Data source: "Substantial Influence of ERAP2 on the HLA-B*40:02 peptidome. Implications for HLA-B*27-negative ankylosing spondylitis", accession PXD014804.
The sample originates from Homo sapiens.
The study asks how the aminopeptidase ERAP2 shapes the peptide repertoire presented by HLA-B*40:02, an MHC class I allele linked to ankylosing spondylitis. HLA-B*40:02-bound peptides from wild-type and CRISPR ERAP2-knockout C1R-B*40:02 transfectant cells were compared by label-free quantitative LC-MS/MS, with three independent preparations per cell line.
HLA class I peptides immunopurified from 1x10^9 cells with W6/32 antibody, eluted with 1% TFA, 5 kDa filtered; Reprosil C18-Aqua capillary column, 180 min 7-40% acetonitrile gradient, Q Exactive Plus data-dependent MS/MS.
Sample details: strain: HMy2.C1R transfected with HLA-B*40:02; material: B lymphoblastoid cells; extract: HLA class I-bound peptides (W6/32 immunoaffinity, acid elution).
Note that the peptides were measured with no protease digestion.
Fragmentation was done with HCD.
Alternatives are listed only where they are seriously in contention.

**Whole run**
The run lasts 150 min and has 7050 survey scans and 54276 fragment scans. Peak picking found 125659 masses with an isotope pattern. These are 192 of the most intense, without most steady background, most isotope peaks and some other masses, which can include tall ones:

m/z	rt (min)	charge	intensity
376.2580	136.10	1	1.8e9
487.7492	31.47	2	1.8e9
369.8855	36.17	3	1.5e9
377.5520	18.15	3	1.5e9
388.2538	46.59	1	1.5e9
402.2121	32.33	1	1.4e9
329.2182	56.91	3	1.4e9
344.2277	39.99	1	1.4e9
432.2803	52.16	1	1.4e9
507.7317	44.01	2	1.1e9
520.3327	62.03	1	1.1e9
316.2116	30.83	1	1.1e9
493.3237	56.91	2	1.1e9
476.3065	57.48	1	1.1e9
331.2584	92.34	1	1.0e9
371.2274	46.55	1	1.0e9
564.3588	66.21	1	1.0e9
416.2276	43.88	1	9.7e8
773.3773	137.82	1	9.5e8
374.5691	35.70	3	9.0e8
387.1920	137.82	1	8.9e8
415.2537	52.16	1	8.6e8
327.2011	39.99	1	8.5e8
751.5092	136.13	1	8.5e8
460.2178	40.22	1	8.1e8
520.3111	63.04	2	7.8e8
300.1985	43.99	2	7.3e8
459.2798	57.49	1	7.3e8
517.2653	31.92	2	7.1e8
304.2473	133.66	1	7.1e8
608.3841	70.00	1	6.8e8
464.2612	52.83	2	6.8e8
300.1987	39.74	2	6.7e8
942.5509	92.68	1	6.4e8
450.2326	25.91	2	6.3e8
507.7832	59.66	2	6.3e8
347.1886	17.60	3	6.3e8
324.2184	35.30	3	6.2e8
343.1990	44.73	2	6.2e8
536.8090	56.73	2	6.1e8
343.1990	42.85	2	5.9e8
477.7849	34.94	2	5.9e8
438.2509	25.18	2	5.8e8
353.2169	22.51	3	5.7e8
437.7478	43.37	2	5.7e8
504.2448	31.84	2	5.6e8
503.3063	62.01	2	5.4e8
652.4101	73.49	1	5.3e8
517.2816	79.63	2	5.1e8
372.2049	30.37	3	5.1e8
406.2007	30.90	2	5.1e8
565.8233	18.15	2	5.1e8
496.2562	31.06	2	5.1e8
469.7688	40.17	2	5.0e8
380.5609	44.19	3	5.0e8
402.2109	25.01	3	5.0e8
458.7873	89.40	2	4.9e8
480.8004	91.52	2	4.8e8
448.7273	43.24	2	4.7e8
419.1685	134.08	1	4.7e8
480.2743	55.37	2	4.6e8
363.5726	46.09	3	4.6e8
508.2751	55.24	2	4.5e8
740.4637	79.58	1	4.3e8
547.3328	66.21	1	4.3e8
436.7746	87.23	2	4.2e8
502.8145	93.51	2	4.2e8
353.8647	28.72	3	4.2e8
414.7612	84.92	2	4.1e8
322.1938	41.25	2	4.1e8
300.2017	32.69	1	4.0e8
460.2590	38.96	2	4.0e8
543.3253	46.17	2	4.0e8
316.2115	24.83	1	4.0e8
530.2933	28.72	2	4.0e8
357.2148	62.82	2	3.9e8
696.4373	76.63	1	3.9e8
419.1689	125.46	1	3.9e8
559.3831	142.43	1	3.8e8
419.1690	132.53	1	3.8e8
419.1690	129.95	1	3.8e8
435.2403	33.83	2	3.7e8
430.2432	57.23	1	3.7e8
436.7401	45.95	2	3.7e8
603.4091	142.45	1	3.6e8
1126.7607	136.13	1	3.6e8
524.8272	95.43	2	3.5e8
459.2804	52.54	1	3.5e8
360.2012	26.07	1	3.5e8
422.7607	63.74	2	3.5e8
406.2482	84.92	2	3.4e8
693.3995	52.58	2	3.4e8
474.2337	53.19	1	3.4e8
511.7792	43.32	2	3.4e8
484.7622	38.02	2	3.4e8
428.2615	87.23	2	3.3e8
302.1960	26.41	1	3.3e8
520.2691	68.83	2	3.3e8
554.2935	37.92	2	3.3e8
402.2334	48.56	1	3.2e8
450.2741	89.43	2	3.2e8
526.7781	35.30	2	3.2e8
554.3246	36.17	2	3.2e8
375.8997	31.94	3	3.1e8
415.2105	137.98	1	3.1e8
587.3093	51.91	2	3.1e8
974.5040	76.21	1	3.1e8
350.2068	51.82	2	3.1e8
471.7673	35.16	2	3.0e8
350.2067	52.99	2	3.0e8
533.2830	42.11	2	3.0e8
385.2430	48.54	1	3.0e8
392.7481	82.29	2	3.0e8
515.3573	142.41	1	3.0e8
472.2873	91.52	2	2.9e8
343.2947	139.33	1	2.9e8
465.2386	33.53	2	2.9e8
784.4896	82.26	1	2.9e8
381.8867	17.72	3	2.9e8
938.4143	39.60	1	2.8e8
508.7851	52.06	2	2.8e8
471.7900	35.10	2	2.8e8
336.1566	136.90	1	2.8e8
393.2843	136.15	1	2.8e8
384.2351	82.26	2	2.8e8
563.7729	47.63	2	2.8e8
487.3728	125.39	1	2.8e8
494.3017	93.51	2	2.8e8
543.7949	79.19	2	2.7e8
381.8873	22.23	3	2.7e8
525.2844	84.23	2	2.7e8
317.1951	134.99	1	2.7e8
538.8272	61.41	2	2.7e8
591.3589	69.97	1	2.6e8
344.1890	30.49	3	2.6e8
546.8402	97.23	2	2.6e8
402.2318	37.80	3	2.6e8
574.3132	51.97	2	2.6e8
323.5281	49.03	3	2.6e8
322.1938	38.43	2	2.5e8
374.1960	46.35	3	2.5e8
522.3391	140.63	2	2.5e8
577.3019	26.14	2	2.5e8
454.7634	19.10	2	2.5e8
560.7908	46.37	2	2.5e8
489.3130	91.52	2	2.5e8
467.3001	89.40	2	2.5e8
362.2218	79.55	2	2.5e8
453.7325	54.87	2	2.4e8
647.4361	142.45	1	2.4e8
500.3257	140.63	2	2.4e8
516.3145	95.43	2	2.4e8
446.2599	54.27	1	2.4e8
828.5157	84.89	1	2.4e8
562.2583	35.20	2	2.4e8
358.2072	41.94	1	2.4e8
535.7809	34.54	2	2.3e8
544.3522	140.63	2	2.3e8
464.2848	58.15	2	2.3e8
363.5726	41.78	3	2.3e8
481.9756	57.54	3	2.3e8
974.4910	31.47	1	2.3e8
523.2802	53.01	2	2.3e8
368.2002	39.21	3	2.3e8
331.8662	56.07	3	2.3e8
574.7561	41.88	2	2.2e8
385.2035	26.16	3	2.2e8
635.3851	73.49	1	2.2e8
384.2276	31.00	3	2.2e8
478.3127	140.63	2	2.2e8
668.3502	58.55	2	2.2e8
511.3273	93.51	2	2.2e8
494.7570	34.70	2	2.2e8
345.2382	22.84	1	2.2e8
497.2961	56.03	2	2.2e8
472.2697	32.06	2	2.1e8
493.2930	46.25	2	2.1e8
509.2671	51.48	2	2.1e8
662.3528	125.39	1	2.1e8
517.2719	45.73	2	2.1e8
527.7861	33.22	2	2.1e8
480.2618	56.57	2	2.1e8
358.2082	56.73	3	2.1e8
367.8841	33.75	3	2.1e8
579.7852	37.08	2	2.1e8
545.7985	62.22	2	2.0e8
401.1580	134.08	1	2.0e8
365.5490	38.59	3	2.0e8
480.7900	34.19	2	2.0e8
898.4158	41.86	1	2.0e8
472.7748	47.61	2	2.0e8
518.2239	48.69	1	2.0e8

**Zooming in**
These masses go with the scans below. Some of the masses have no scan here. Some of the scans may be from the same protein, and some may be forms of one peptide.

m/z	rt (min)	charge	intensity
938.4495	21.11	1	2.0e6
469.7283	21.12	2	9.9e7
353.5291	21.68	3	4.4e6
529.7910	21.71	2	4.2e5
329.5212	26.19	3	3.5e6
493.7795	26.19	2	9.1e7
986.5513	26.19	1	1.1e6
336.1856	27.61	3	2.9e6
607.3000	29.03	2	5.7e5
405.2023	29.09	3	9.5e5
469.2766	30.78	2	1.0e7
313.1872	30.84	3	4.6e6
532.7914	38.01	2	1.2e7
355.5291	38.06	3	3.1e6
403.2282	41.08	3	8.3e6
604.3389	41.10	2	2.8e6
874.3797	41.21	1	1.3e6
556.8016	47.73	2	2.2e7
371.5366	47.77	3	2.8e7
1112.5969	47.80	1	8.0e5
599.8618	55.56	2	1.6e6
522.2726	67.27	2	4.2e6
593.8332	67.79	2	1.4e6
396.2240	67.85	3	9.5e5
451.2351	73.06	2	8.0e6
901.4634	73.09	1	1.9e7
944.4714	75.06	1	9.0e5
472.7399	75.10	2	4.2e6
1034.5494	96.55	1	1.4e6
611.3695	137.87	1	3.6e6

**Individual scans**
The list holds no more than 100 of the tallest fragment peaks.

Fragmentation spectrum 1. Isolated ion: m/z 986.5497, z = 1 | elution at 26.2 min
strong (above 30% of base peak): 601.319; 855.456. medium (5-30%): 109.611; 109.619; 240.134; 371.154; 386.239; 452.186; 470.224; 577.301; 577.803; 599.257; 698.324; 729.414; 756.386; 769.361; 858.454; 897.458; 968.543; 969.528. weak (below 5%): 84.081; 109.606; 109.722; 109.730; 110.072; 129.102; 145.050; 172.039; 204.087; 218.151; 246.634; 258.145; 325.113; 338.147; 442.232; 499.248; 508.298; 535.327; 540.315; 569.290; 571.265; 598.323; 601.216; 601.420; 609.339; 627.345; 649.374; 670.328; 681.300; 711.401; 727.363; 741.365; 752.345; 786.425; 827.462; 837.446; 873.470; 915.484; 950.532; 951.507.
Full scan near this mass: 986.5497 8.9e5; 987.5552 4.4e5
Shortlist:
1. KEKPGSEVL | 99%
What each peak is:
- 84.081: immonium K-NH3
- 258.145: b2
- 371.154: PGSE internal
- 386.239: b3
- 470.224: PGSEV internal
- 540.315: b5
- 601.319: y6
- 609.339: b6-H2O
- 627.345: b6
- 711.401: y7-H2O
- 729.414: y7
- 756.386: b7
- 827.462: a8
- 837.446: b8-H2O
- 855.456: b8
- 858.454: y8
- 968.543: p-H2O
- 969.528: p-NH3

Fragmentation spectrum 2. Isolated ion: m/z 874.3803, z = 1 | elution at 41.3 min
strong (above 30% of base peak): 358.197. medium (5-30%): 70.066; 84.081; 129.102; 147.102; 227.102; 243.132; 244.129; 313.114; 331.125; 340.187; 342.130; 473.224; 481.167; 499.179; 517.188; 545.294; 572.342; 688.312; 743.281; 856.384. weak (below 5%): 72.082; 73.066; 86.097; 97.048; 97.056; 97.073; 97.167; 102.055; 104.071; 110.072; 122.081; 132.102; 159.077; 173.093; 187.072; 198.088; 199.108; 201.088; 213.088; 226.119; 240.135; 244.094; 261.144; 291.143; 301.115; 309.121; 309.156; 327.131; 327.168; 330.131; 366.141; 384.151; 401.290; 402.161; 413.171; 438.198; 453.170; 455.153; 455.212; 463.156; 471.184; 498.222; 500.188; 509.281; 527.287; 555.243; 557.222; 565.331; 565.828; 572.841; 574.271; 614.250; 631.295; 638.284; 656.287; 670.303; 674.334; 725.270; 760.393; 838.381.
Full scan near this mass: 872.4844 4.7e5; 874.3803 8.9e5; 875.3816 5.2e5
Shortlist:
1. GEGGTDPEL | 99%
What each peak is:
- 70.066: immonium P
- 86.097: immonium L/I
- 102.055: immonium E
- 132.102: y1
- 159.077: a2
- 187.072: b2
- 199.108: PE-CO internal
- 213.088: DP internal
- 227.102: PE internal
- 243.132: y2-H2O
- 244.094: b3
- 261.144: y2
- 301.115: b4
- 331.125: GGTD internal
- 340.187: y3-H2O
- 342.130: DPE internal
- 358.197: y3
- 384.151: b5-H2O
- 402.161: b5
- 455.212: y4-H2O
- 473.224: y4
- 499.179: b6-H2O
- 517.188: b6
- 574.271: y5
- 614.250: b7
- 631.295: y6
- 670.303: y7-H2O
- 688.312: y7
- 725.270: b8-H2O
- 743.281: b8
Likely interfering peptide: AEEPAGTSL (1+, m/z 874.42): b2 201.088, b3 330.131, b5 498.222, y6 545.294, b6 555.243, b7 656.287, y7 674.334

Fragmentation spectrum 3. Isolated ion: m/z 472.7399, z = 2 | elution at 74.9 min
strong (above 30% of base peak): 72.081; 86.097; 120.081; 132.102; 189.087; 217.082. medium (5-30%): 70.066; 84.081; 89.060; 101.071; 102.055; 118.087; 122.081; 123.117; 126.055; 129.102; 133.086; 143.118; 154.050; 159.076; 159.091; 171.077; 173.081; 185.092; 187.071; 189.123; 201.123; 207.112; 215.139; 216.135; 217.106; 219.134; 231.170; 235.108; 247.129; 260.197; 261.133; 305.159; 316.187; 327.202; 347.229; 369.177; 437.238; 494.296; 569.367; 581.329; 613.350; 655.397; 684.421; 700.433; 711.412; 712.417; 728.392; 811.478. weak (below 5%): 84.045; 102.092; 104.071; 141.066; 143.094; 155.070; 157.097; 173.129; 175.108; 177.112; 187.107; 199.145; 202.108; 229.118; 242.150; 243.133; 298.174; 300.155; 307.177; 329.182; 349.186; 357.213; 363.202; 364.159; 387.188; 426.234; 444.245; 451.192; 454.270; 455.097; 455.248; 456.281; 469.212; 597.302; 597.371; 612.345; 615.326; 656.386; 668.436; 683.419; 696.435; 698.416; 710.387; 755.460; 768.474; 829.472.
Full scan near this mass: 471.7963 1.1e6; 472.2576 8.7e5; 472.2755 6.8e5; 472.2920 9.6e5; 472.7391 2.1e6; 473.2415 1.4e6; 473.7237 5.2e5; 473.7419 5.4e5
Shortlist:
1. SEFSFSKL | 99%
What each peak is:
- 84.045: immonium E-H2O
- 84.081: immonium K-NH3
- 86.097: immonium L/I
- 102.055: immonium E
- 120.081: immonium F
- 132.102: y1
- 189.087: a2
- 217.082: b2
- 260.197: y2
- 347.229: y3
- 363.202: FSK internal
- 494.296: y4
- 581.329: y5
- 710.387: y6-H2O
- 728.392: y6

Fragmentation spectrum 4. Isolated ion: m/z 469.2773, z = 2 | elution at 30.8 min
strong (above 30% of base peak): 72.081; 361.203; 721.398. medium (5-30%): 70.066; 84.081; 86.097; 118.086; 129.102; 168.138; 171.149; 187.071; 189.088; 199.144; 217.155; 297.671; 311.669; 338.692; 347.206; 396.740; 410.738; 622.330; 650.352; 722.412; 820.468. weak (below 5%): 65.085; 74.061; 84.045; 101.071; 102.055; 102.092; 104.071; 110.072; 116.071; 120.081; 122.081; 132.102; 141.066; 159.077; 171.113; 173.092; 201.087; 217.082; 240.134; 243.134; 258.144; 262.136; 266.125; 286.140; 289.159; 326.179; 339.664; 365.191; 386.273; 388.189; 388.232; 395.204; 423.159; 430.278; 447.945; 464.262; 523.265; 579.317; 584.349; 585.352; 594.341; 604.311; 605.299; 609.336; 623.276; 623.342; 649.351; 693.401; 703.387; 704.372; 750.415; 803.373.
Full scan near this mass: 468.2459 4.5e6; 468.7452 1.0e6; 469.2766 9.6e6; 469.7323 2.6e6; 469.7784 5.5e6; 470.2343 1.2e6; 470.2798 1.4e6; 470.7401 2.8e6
Shortlist:
1. KEHQVVVV | 99%
What each peak is:
- 72.081: immonium V
- 84.045: immonium E-H2O
- 84.081: immonium K-NH3
- 101.071: immonium Q
- 102.055: immonium E
- 110.072: immonium H
- 118.086: y1
- 199.144: y2-H2O
- 217.155: y2
- 240.134: b2-H2O
- 258.144: b2
- 262.136: b4++
- 266.125: HQ internal
- 311.669: b5++
- 361.203: b6++
- 365.191: HQV internal
- 395.204: b3
- 410.738: b7++
- 464.262: HQVV internal
- 523.265: b4
- 605.299: b5-NH3
- 622.330: b5
- 693.401: a6
- 703.387: b6-H2O
- 704.372: b6-NH3
- 721.398: b6
- 820.468: b7

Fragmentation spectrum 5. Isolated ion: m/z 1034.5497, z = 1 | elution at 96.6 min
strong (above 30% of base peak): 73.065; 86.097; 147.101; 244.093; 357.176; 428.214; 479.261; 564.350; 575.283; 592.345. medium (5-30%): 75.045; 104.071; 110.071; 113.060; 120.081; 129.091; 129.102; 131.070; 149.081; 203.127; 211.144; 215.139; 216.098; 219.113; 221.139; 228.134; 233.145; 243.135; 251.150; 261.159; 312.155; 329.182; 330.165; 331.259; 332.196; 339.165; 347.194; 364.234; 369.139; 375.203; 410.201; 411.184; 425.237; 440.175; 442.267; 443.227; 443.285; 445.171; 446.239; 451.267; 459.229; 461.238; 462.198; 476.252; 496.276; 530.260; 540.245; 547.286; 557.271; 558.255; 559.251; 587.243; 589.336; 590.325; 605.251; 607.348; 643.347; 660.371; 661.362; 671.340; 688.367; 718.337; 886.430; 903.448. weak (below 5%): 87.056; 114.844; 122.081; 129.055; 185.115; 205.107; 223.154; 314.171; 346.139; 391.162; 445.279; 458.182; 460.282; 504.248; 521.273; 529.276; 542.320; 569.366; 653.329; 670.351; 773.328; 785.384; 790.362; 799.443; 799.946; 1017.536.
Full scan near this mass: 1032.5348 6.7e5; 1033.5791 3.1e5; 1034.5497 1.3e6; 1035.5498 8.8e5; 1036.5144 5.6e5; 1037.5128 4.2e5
Shortlist:
1. NEIAFINTL | 99%
What each peak is:
- 86.097: immonium L/I
- 87.056: a1
- 120.081: immonium F
- 215.139: y2-H2O
- 216.098: a2
- 219.113: AF internal
- 228.134: IN internal
- 233.145: y2
- 243.135: EI internal
- 244.093: b2
- 261.159: FI internal
- 314.171: EIA internal
- 329.182: a3
- 332.196: IAF internal
- 347.194: y3
- 357.176: b3
- 375.203: FIN internal
- 410.201: b4-H2O
- 411.184: b4-NH3
- 428.214: b4
- 442.267: y4-H2O
- 445.279: IAFI internal
- 446.239: AFIN internal
- 460.282: y4
- 461.238: EIAF internal
- 476.252: FINT internal
- 547.286: a5
- 557.271: b5-H2O
- 558.255: b5-NH3
- 575.283: b5
- 589.336: y5-H2O
- 590.325: y5-NH3
- 607.348: y5
- 660.371: y6-H2O
- 661.362: y6-NH3
- 670.351: b6-H2O
- 671.340: b6-NH3
- 688.367: b6
- 785.384: b7-NH3
- 886.430: b8-NH3
- 903.448: b8
- 1017.536: p-NH3

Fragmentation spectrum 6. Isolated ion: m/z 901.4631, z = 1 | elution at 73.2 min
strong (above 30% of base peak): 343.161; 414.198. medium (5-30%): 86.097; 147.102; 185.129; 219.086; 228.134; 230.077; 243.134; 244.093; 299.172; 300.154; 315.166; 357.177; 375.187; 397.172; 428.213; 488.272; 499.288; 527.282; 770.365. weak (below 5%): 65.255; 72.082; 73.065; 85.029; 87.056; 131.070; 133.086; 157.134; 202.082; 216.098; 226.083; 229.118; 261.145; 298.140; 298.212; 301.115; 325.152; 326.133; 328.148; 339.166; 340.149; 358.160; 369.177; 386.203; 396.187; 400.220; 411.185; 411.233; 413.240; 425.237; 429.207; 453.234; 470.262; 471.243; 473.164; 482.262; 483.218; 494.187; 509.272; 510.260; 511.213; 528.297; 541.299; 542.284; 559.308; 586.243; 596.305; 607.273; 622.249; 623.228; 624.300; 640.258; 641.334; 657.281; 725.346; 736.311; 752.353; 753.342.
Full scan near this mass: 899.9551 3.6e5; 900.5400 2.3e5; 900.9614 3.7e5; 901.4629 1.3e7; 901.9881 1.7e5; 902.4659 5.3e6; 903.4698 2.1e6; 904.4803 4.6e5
Shortlist:
1. NDIAINEL | 99%
What each peak is:
- 86.097: immonium L/I
- 87.056: a1
- 157.134: IA-CO internal
- 185.129: IA internal
- 202.082: a2
- 216.098: NE-CO internal
- 226.083: NE-H2O internal
- 228.134: IN internal
- 229.118: DI internal
- 230.077: b2
- 243.134: y2-H2O
- 244.093: NE internal
- 261.145: y2
- 298.212: IAI internal
- 299.172: AIN internal
- 300.154: DIA internal
- 315.166: a3
- 343.161: b3
- 357.177: y3-H2O
- 375.187: y3
- 386.203: a4
- 396.187: b4-H2O
- 397.172: b4-NH3
- 413.240: DIAI internal
- 414.198: b4
- 428.213: AINE internal
- 470.262: y4-H2O
- 471.243: y4-NH3
- 488.272: y4
- 499.288: a5
- 509.272: b5-H2O
- 510.260: b5-NH3
- 527.282: b5
- 541.299: y5-H2O
- 542.284: y5-NH3
- 559.308: y5
- 624.300: b6-NH3
- 752.353: b7-H2O
- 753.342: b7-NH3
- 770.365: b7

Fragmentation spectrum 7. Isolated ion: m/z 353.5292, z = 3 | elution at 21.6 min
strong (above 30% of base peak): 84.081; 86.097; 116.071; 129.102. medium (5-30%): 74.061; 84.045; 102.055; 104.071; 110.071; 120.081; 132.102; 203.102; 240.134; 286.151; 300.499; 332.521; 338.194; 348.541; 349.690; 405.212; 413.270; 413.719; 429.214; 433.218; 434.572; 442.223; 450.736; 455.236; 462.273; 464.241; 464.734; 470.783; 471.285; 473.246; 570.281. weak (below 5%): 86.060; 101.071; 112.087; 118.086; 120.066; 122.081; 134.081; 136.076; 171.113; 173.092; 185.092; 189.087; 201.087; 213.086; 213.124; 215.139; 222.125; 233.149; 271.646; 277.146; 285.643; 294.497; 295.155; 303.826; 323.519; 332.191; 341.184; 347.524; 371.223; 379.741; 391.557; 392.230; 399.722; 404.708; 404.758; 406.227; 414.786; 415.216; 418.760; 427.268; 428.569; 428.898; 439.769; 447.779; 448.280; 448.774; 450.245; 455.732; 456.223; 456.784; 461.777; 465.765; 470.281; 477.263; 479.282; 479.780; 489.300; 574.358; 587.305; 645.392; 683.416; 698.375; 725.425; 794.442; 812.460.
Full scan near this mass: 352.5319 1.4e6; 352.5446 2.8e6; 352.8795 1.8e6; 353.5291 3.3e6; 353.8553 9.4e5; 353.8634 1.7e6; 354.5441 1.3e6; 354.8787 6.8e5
Shortlist:
1. REFHKQTL | 99%
What each peak is:
- 74.061: immonium T
- 84.045: immonium E-H2O
- 84.081: immonium K-NH3
- 86.097: immonium L/I
- 101.071: immonium Q
- 102.055: immonium E
- 110.071: immonium H
- 112.087: immonium R-NH3
- 120.081: immonium F
- 132.102: y1
- 215.139: y2-H2O
- 233.149: y2
- 285.643: b4++
- 286.151: b2
- 347.524: p-H2O+++
- 349.690: b5++
- 404.708: b6-H2O++
- 413.719: b6++
- 433.218: b3
- 455.236: b7-H2O++
- 455.732: b7-NH3++
- 464.241: b7++
- 489.300: y4
- 570.281: b4
- 698.375: b5

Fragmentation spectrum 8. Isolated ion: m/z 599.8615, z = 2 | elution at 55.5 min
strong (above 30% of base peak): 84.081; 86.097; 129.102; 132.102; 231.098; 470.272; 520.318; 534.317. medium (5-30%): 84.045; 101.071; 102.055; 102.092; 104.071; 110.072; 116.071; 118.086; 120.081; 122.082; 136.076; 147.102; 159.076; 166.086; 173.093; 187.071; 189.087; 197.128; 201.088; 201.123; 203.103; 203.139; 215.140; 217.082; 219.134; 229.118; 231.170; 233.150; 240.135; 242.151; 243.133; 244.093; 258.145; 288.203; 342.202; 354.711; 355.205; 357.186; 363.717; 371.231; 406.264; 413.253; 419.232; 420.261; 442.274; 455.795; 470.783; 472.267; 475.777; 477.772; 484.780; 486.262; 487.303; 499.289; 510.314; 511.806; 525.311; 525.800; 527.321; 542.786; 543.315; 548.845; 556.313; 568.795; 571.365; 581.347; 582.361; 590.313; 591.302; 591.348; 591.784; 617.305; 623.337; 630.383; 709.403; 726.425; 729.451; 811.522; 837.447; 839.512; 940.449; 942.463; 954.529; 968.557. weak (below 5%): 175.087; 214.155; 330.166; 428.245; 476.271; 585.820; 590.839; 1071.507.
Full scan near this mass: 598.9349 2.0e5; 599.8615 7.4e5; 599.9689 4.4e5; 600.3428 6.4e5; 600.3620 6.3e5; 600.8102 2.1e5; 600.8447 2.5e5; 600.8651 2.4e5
Shortlist:
1. REAIKQIEVL | 98%
What each peak is:
- 84.045: immonium E-H2O
- 84.081: immonium K-NH3
- 86.097: immonium L/I
- 101.071: immonium Q
- 102.055: immonium E
- 132.102: y1
- 231.170: y2
- 342.202: y3-H2O
- 354.711: b6-H2O++
- 355.205: b6-NH3++
- 357.186: b3
- 363.717: b6++
- 420.261: b7++
- 442.274: a4
- 470.272: b4
- 475.777: b8-H2O++
- 476.271: b8-NH3++
- 484.780: b8++
- 499.289: KQIE internal
- 525.311: b9-H2O++
- 525.800: b9-NH3++
- 534.317: b9++
- 581.347: b5-NH3
- 591.348: p-NH3++
- 709.403: b6-NH3
- 726.425: b6
- 729.451: y6
- 839.512: b7
- 968.557: b8

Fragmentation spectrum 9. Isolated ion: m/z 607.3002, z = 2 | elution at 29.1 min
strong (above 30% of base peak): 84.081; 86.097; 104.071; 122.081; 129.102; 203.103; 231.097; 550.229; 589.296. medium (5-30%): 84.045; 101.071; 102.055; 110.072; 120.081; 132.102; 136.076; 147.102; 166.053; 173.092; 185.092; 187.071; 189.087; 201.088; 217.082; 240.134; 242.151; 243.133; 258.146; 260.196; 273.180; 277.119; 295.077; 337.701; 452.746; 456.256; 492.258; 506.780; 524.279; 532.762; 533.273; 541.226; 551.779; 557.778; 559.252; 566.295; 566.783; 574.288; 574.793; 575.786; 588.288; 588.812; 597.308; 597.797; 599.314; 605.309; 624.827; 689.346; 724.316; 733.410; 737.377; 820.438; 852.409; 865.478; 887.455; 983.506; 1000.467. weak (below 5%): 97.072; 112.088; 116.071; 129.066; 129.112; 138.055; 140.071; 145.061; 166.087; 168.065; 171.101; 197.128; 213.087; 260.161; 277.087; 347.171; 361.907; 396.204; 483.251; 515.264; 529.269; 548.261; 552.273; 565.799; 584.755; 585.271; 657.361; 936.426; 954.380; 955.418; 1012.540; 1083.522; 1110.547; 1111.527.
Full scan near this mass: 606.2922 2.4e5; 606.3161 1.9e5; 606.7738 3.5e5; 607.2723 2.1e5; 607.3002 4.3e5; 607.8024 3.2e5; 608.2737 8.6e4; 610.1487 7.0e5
Shortlist:
1. TEYSKSEEKL | 99%
What each peak is:
- 84.045: immonium E-H2O
- 84.081: immonium K-NH3
- 86.097: immonium L/I
- 102.055: immonium E
- 132.102: y1
- 136.076: immonium Y
- 203.103: a2
- 213.087: b2-H2O
- 231.097: b2
- 260.196: y2
- 483.251: y8-H2O++
- 492.258: y8++
- 548.261: y9-NH3++
- 588.288: y5-NH3
- 605.309: y5
- 733.410: y6
- 820.438: y7
- 983.506: y8

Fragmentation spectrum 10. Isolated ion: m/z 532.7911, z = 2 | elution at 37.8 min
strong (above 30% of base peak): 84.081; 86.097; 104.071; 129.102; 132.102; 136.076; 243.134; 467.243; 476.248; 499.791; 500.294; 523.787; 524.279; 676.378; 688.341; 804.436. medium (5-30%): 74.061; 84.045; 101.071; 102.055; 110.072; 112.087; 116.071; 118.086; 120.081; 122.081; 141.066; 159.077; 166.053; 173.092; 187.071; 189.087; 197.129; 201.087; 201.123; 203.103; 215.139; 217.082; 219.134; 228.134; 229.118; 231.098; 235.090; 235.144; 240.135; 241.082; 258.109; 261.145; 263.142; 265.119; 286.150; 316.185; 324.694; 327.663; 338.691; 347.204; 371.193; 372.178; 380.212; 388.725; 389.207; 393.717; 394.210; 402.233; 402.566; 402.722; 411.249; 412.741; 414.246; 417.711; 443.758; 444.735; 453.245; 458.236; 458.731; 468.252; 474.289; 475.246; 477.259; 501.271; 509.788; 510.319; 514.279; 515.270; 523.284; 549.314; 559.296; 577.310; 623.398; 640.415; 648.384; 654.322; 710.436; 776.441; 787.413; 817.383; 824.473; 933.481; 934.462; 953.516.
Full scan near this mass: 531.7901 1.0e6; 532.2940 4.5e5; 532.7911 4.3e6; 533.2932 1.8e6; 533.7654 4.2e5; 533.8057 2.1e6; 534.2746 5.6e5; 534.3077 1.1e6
Shortlist:
1. REKYVQEL | 99%
What each peak is:
- 84.045: immonium E-H2O
- 84.081: immonium K-NH3
- 86.097: immonium L/I
- 101.071: immonium Q
- 102.055: immonium E
- 112.087: immonium R-NH3
- 132.102: y1
- 136.076: immonium Y
- 243.134: y2-H2O
- 261.145: y2
- 286.150: b2
- 338.691: b5++
- 371.193: y3-H2O
- 372.178: y3-NH3
- 389.207: y3
- 393.717: b6-H2O++
- 394.210: b6-NH3++
- 402.722: b6++
- 414.246: b3
- 458.236: b7-H2O++
- 458.731: b7-NH3++
- 467.243: b7++
- 523.787: p-H2O++
- 524.279: p-NH3++
- 549.314: a4
- 559.296: b4-H2O
- 577.310: b4
- 648.384: a5
- 676.378: b5
- 776.441: a6
- 787.413: b6-NH3
- 804.436: b6
- 933.481: b7

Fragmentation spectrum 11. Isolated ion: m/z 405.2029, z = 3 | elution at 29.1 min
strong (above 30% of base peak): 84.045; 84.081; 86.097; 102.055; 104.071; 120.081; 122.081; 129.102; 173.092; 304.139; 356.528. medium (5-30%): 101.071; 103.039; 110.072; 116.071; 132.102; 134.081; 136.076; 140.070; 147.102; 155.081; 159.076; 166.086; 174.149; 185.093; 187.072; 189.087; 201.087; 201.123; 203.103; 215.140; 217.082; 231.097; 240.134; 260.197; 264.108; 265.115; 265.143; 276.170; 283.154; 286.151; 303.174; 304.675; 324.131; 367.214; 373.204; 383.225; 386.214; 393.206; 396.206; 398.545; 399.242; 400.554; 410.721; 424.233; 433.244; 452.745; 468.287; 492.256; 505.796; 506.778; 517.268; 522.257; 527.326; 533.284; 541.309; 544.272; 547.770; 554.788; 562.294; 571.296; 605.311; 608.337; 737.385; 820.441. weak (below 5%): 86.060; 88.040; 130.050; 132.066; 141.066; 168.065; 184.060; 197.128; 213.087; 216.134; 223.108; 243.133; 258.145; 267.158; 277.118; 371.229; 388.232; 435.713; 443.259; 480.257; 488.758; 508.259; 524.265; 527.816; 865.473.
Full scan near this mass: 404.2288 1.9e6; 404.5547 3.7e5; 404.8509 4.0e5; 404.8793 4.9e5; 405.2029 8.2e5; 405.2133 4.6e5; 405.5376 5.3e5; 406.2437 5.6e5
The same neutral mass as scan 9, at another charge and at about the same time. Shared peaks include that scan's b2, y1, y2, y5, y7 and y8++.
Shortlist:
1. TEYSKSEEKL | 99%
What each peak is:
- 84.045: immonium E-H2O
- 84.081: immonium K-NH3
- 86.097: immonium L/I
- 102.055: immonium E
- 132.102: y1
- 136.076: immonium Y
- 203.103: a2
- 213.087: b2-H2O
- 231.097: b2
- 260.197: y2
- 371.229: y3-H2O
- 410.721: y7++
- 492.256: y8++
- 547.770: y9-H2O++
- 605.311: y5
- 820.441: y7

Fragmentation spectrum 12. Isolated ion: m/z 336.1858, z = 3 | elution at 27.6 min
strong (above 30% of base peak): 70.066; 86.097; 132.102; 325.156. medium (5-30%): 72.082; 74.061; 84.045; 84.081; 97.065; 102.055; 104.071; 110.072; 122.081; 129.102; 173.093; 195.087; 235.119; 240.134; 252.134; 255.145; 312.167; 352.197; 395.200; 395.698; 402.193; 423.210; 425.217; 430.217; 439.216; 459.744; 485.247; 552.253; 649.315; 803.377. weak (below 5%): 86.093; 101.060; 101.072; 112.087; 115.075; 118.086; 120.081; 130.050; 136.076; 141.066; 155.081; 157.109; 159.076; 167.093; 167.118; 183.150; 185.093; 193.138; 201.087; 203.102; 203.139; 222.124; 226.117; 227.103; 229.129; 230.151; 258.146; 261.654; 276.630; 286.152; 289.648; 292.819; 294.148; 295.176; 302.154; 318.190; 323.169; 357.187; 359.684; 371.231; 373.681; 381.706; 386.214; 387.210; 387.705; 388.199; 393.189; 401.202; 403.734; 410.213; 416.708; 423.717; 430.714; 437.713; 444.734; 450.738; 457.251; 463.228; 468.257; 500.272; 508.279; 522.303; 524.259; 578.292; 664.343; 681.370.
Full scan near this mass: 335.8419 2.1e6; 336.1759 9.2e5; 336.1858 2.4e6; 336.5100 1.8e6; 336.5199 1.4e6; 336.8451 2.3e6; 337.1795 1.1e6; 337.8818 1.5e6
Shortlist:
1. AERQPLGHV | 99%
What each peak is:
- 70.066: immonium P
- 72.082: immonium V
- 84.045: immonium E-H2O
- 86.097: immonium L/I
- 101.072: immonium Q
- 102.055: immonium E
- 110.072: immonium H
- 112.087: immonium R-NH3
- 118.086: y1
- 173.093: a2
- 201.087: b2
- 255.145: y2
- 261.654: y5++
- 312.167: y3
- 357.187: b3
- 403.734: y7++
- 457.251: a4
- 459.744: y8-NH3++
- 468.257: y8++
- 485.247: b4
- 522.303: y5

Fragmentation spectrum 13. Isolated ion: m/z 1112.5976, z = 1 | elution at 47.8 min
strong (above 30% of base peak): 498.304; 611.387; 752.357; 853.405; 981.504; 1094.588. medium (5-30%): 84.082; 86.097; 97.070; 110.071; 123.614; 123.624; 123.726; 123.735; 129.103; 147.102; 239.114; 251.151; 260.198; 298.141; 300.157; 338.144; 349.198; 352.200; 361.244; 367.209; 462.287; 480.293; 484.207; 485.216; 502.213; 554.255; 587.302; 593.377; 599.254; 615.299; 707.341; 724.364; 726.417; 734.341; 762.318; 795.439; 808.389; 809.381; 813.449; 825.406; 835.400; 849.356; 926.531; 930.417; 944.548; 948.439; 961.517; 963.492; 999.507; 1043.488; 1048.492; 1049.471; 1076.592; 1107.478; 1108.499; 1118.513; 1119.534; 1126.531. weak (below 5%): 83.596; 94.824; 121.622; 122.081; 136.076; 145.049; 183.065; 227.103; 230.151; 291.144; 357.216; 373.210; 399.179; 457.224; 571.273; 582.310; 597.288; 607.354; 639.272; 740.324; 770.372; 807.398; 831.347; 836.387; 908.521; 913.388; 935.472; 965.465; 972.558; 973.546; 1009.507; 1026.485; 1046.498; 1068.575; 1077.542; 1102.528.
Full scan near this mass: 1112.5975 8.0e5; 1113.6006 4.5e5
Shortlist:
1. GEISDIHTKL | 99%
What each peak is:
- 84.082: immonium K-NH3
- 86.097: immonium L/I
- 110.071: immonium H
- 230.151: TK internal
- 239.114: HT internal
- 251.151: IH internal
- 260.198: y2
- 300.157: b3
- 349.198: HTK-H2O internal
- 352.200: IHT internal
- 361.244: y3
- 367.209: HTK internal
- 480.293: y4-H2O
- 484.207: b5-H2O
- 498.304: y4
- 502.213: b5
- 587.302: a6
- 593.377: y5-H2O
- 597.288: b6-H2O
- 611.387: y5
- 615.299: b6
- 724.364: a7
- 726.417: y6
- 734.341: b7-H2O
- 752.357: b7
- 795.439: y7-H2O
- 813.449: y7
- 825.406: a8
- 835.400: b8-H2O
- 853.405: b8
- 908.521: y8-H2O
- 926.531: y8
- 963.492: b9-H2O
- 981.504: b9
- 1094.588: p-H2O

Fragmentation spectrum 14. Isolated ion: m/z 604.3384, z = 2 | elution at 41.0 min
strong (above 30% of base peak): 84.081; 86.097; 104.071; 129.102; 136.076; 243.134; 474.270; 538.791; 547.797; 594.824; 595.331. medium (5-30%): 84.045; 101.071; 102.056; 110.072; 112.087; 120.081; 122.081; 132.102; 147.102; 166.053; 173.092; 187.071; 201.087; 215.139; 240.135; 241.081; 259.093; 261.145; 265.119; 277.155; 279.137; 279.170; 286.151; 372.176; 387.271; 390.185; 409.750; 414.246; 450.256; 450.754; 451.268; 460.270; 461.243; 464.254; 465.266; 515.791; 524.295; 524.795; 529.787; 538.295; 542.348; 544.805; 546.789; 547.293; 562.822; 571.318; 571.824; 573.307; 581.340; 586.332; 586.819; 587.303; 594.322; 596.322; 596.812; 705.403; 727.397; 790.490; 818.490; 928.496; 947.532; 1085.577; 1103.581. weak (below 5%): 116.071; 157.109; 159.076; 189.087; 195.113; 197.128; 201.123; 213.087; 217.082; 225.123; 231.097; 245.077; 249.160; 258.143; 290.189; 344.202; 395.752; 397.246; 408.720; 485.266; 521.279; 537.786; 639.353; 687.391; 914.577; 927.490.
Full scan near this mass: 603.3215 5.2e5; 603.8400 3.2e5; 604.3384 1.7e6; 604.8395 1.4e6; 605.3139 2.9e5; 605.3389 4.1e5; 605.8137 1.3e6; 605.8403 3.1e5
Shortlist:
1. REKKYLEEL | 99%
What each peak is:
- 84.045: immonium E-H2O
- 84.081: immonium K-NH3
- 86.097: immonium L/I
- 102.056: immonium E
- 112.087: immonium R-NH3
- 132.102: y1
- 136.076: immonium Y
- 231.097: EE-CO internal
- 240.135: EK-H2O internal
- 241.081: EE-H2O internal
- 243.134: y2-H2O
- 249.160: YL-CO internal
- 258.143: EK internal
- 259.093: EE internal
- 261.145: y2
- 277.155: YL internal
- 286.151: b2
- 344.202: b5-H2O++
- 372.176: y3-H2O
- 390.185: y3
- 409.750: b6++
- 414.246: b3
- 465.266: b7-H2O++
- 474.270: b7++
- 485.266: y4-H2O
- 529.787: b8-H2O++
- 538.791: b8++
- 595.331: p-H2O++
- 687.391: b5-H2O
- 705.403: b5
- 790.490: a6
- 818.490: b6
- 947.532: b7

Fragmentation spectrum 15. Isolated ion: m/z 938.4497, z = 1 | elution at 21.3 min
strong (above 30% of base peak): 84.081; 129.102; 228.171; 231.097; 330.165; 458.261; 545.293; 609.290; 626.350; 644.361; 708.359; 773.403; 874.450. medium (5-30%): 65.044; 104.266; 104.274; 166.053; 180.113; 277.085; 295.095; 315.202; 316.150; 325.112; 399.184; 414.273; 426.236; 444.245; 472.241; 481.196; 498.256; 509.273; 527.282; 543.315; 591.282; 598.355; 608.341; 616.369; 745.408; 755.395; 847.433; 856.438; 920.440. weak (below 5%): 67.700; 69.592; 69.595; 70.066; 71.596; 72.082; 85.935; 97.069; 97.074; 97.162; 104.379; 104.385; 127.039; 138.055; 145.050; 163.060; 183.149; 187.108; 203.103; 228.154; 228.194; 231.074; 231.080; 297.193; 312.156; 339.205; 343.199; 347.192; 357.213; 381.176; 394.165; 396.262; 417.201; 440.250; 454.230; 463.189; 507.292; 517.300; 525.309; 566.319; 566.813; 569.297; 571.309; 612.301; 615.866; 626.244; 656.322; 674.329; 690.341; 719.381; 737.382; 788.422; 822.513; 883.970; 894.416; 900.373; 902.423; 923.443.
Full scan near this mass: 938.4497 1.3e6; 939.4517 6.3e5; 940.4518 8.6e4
Shortlist:
1. TEVKSVEM[Oxidation] | 99%
What each peak is:
- 72.082: immonium V
- 84.081: immonium K-NH3
- 166.053: y1
- 187.108: SV internal
- 203.103: a2
- 228.171: VK internal
- 231.097: b2
- 277.085: y2-H2O
- 295.095: y2
- 297.193: VKS-H2O internal
- 315.202: VKS internal
- 316.150: SVE internal
- 330.165: b3
- 339.205: EVK-H2O internal
- 357.213: EVK internal
- 394.165: y3
- 414.273: VKSV internal
- 440.250: b4-H2O
- 444.245: EVKS internal
- 458.261: b4
- 463.189: y4-H2O
- 481.196: y4
- 517.300: a5
- 527.282: b5-H2O
- 545.293: b5
- 591.282: y5-H2O
- 609.290: y5
- 616.369: a6
- 626.350: b6-H2O
- 644.361: b6
- 708.359: y6
- 745.408: a7
- 755.395: b7-H2O
- 773.403: b7
- 874.450: p-CH4SO
- 920.440: p-H2O

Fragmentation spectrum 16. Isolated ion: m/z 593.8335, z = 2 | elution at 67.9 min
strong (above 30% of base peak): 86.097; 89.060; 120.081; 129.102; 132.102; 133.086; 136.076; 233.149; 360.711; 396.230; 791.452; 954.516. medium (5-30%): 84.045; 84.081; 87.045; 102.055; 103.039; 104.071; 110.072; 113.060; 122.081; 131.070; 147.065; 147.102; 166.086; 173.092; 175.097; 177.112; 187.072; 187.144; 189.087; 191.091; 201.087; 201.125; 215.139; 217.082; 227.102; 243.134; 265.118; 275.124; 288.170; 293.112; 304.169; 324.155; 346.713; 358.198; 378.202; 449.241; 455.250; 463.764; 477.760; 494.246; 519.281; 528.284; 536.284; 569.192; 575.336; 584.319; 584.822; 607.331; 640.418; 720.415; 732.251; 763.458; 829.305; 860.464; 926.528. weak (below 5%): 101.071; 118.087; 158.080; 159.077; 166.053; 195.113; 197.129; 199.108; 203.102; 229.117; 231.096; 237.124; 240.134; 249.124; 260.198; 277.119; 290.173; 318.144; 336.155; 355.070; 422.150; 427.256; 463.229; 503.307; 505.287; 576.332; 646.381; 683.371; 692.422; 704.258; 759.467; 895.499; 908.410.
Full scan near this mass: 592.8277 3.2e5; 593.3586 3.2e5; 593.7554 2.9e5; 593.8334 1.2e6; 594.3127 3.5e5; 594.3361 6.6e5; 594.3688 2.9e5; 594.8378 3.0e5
Shortlist:
1. REHALLAYTL | 99%
What each peak is:
- 84.045: immonium E-H2O
- 86.097: immonium L/I
- 102.055: immonium E
- 110.072: immonium H
- 132.102: y1
- 136.076: immonium Y
- 215.139: y2-H2O
- 233.149: y2
- 237.124: YT-CO internal
- 265.118: YT internal
- 304.169: b5++
- 318.144: AYT-H2O internal
- 336.155: AYT internal
- 360.711: b6++
- 378.202: y3-H2O
- 396.230: b7++
- 449.241: y4-H2O
- 477.760: b8++
- 494.246: b4
- 519.281: b9-H2O++
- 528.284: b9++
- 584.822: p-H2O++
- 607.331: b5
- 692.422: a6
- 720.415: b6
- 763.458: a7
- 791.452: b7
- 954.516: b8

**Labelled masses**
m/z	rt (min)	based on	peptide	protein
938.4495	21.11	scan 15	TEVKSVEM[Oxidation]	EEF1A1 (or a close relative)
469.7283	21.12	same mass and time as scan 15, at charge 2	TEVKSVEM[Oxidation]	EEF1A1 (or a close relative)
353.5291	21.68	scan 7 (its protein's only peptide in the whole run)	REFHKQTL	MED17 (rests on one peptide)
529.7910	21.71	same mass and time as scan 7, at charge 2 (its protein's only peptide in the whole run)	REFHKQTL	MED17 (rests on one peptide)
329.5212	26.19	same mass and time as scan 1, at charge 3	KEKPGSEVL	RIF1
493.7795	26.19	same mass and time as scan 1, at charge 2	KEKPGSEVL	RIF1
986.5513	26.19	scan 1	KEKPGSEVL	RIF1
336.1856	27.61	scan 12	AERQPLGHV	NUSAP1
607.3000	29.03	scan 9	TEYSKSEEKL	RIF1
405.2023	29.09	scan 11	TEYSKSEEKL	RIF1
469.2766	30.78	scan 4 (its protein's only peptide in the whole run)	KEHQVVVV	DHX34 (rests on one peptide)
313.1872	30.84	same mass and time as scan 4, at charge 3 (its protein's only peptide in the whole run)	KEHQVVVV	DHX34 (rests on one peptide)
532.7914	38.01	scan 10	REKYVQEL	NUMA1
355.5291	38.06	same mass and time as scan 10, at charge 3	REKYVQEL	NUMA1
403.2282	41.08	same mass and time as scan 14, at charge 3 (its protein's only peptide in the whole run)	REKKYLEEL	CCDC92 (rests on one peptide)
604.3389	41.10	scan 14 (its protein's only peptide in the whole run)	REKKYLEEL	CCDC92 (rests on one peptide)
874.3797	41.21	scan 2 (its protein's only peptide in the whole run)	GEGGTDPEL	ANAPC2 (rests on one peptide)
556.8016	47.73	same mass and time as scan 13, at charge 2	GEISDIHTKL	TBK1
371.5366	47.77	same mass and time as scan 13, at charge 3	GEISDIHTKL	TBK1
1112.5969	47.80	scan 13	GEISDIHTKL	TBK1
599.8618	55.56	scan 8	REAIKQIEVL	PLEKHM2
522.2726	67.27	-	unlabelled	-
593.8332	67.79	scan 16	REHALLAYTL	EEF1A1 (or a close relative)
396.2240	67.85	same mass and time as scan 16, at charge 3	REHALLAYTL	EEF1A1 (or a close relative)
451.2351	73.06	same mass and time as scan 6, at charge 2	NDIAINEL	PSMD7
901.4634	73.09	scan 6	NDIAINEL	PSMD7
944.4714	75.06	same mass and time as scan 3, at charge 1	SEFSFSKL	SPG11
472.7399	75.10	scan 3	SEFSFSKL	SPG11
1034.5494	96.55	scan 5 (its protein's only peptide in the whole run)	NEIAFINTL	SCAPER (rests on one peptide)
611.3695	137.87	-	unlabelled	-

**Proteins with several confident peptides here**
- Scans 1, 9 and 11: 2 peptides of Telomere-associated protein RIF1 (RIF1, Q5UIP0). These scans cover residues 519-527 and 2089-2098 of its 2472 residues.
- Scans 15 and 16: 2 peptides of Elongation factor 1-alpha 1 (EEF1A1, P68104). These scans cover residues 134-143 and 287-294 of its 462 residues. Each could also come from a close relative.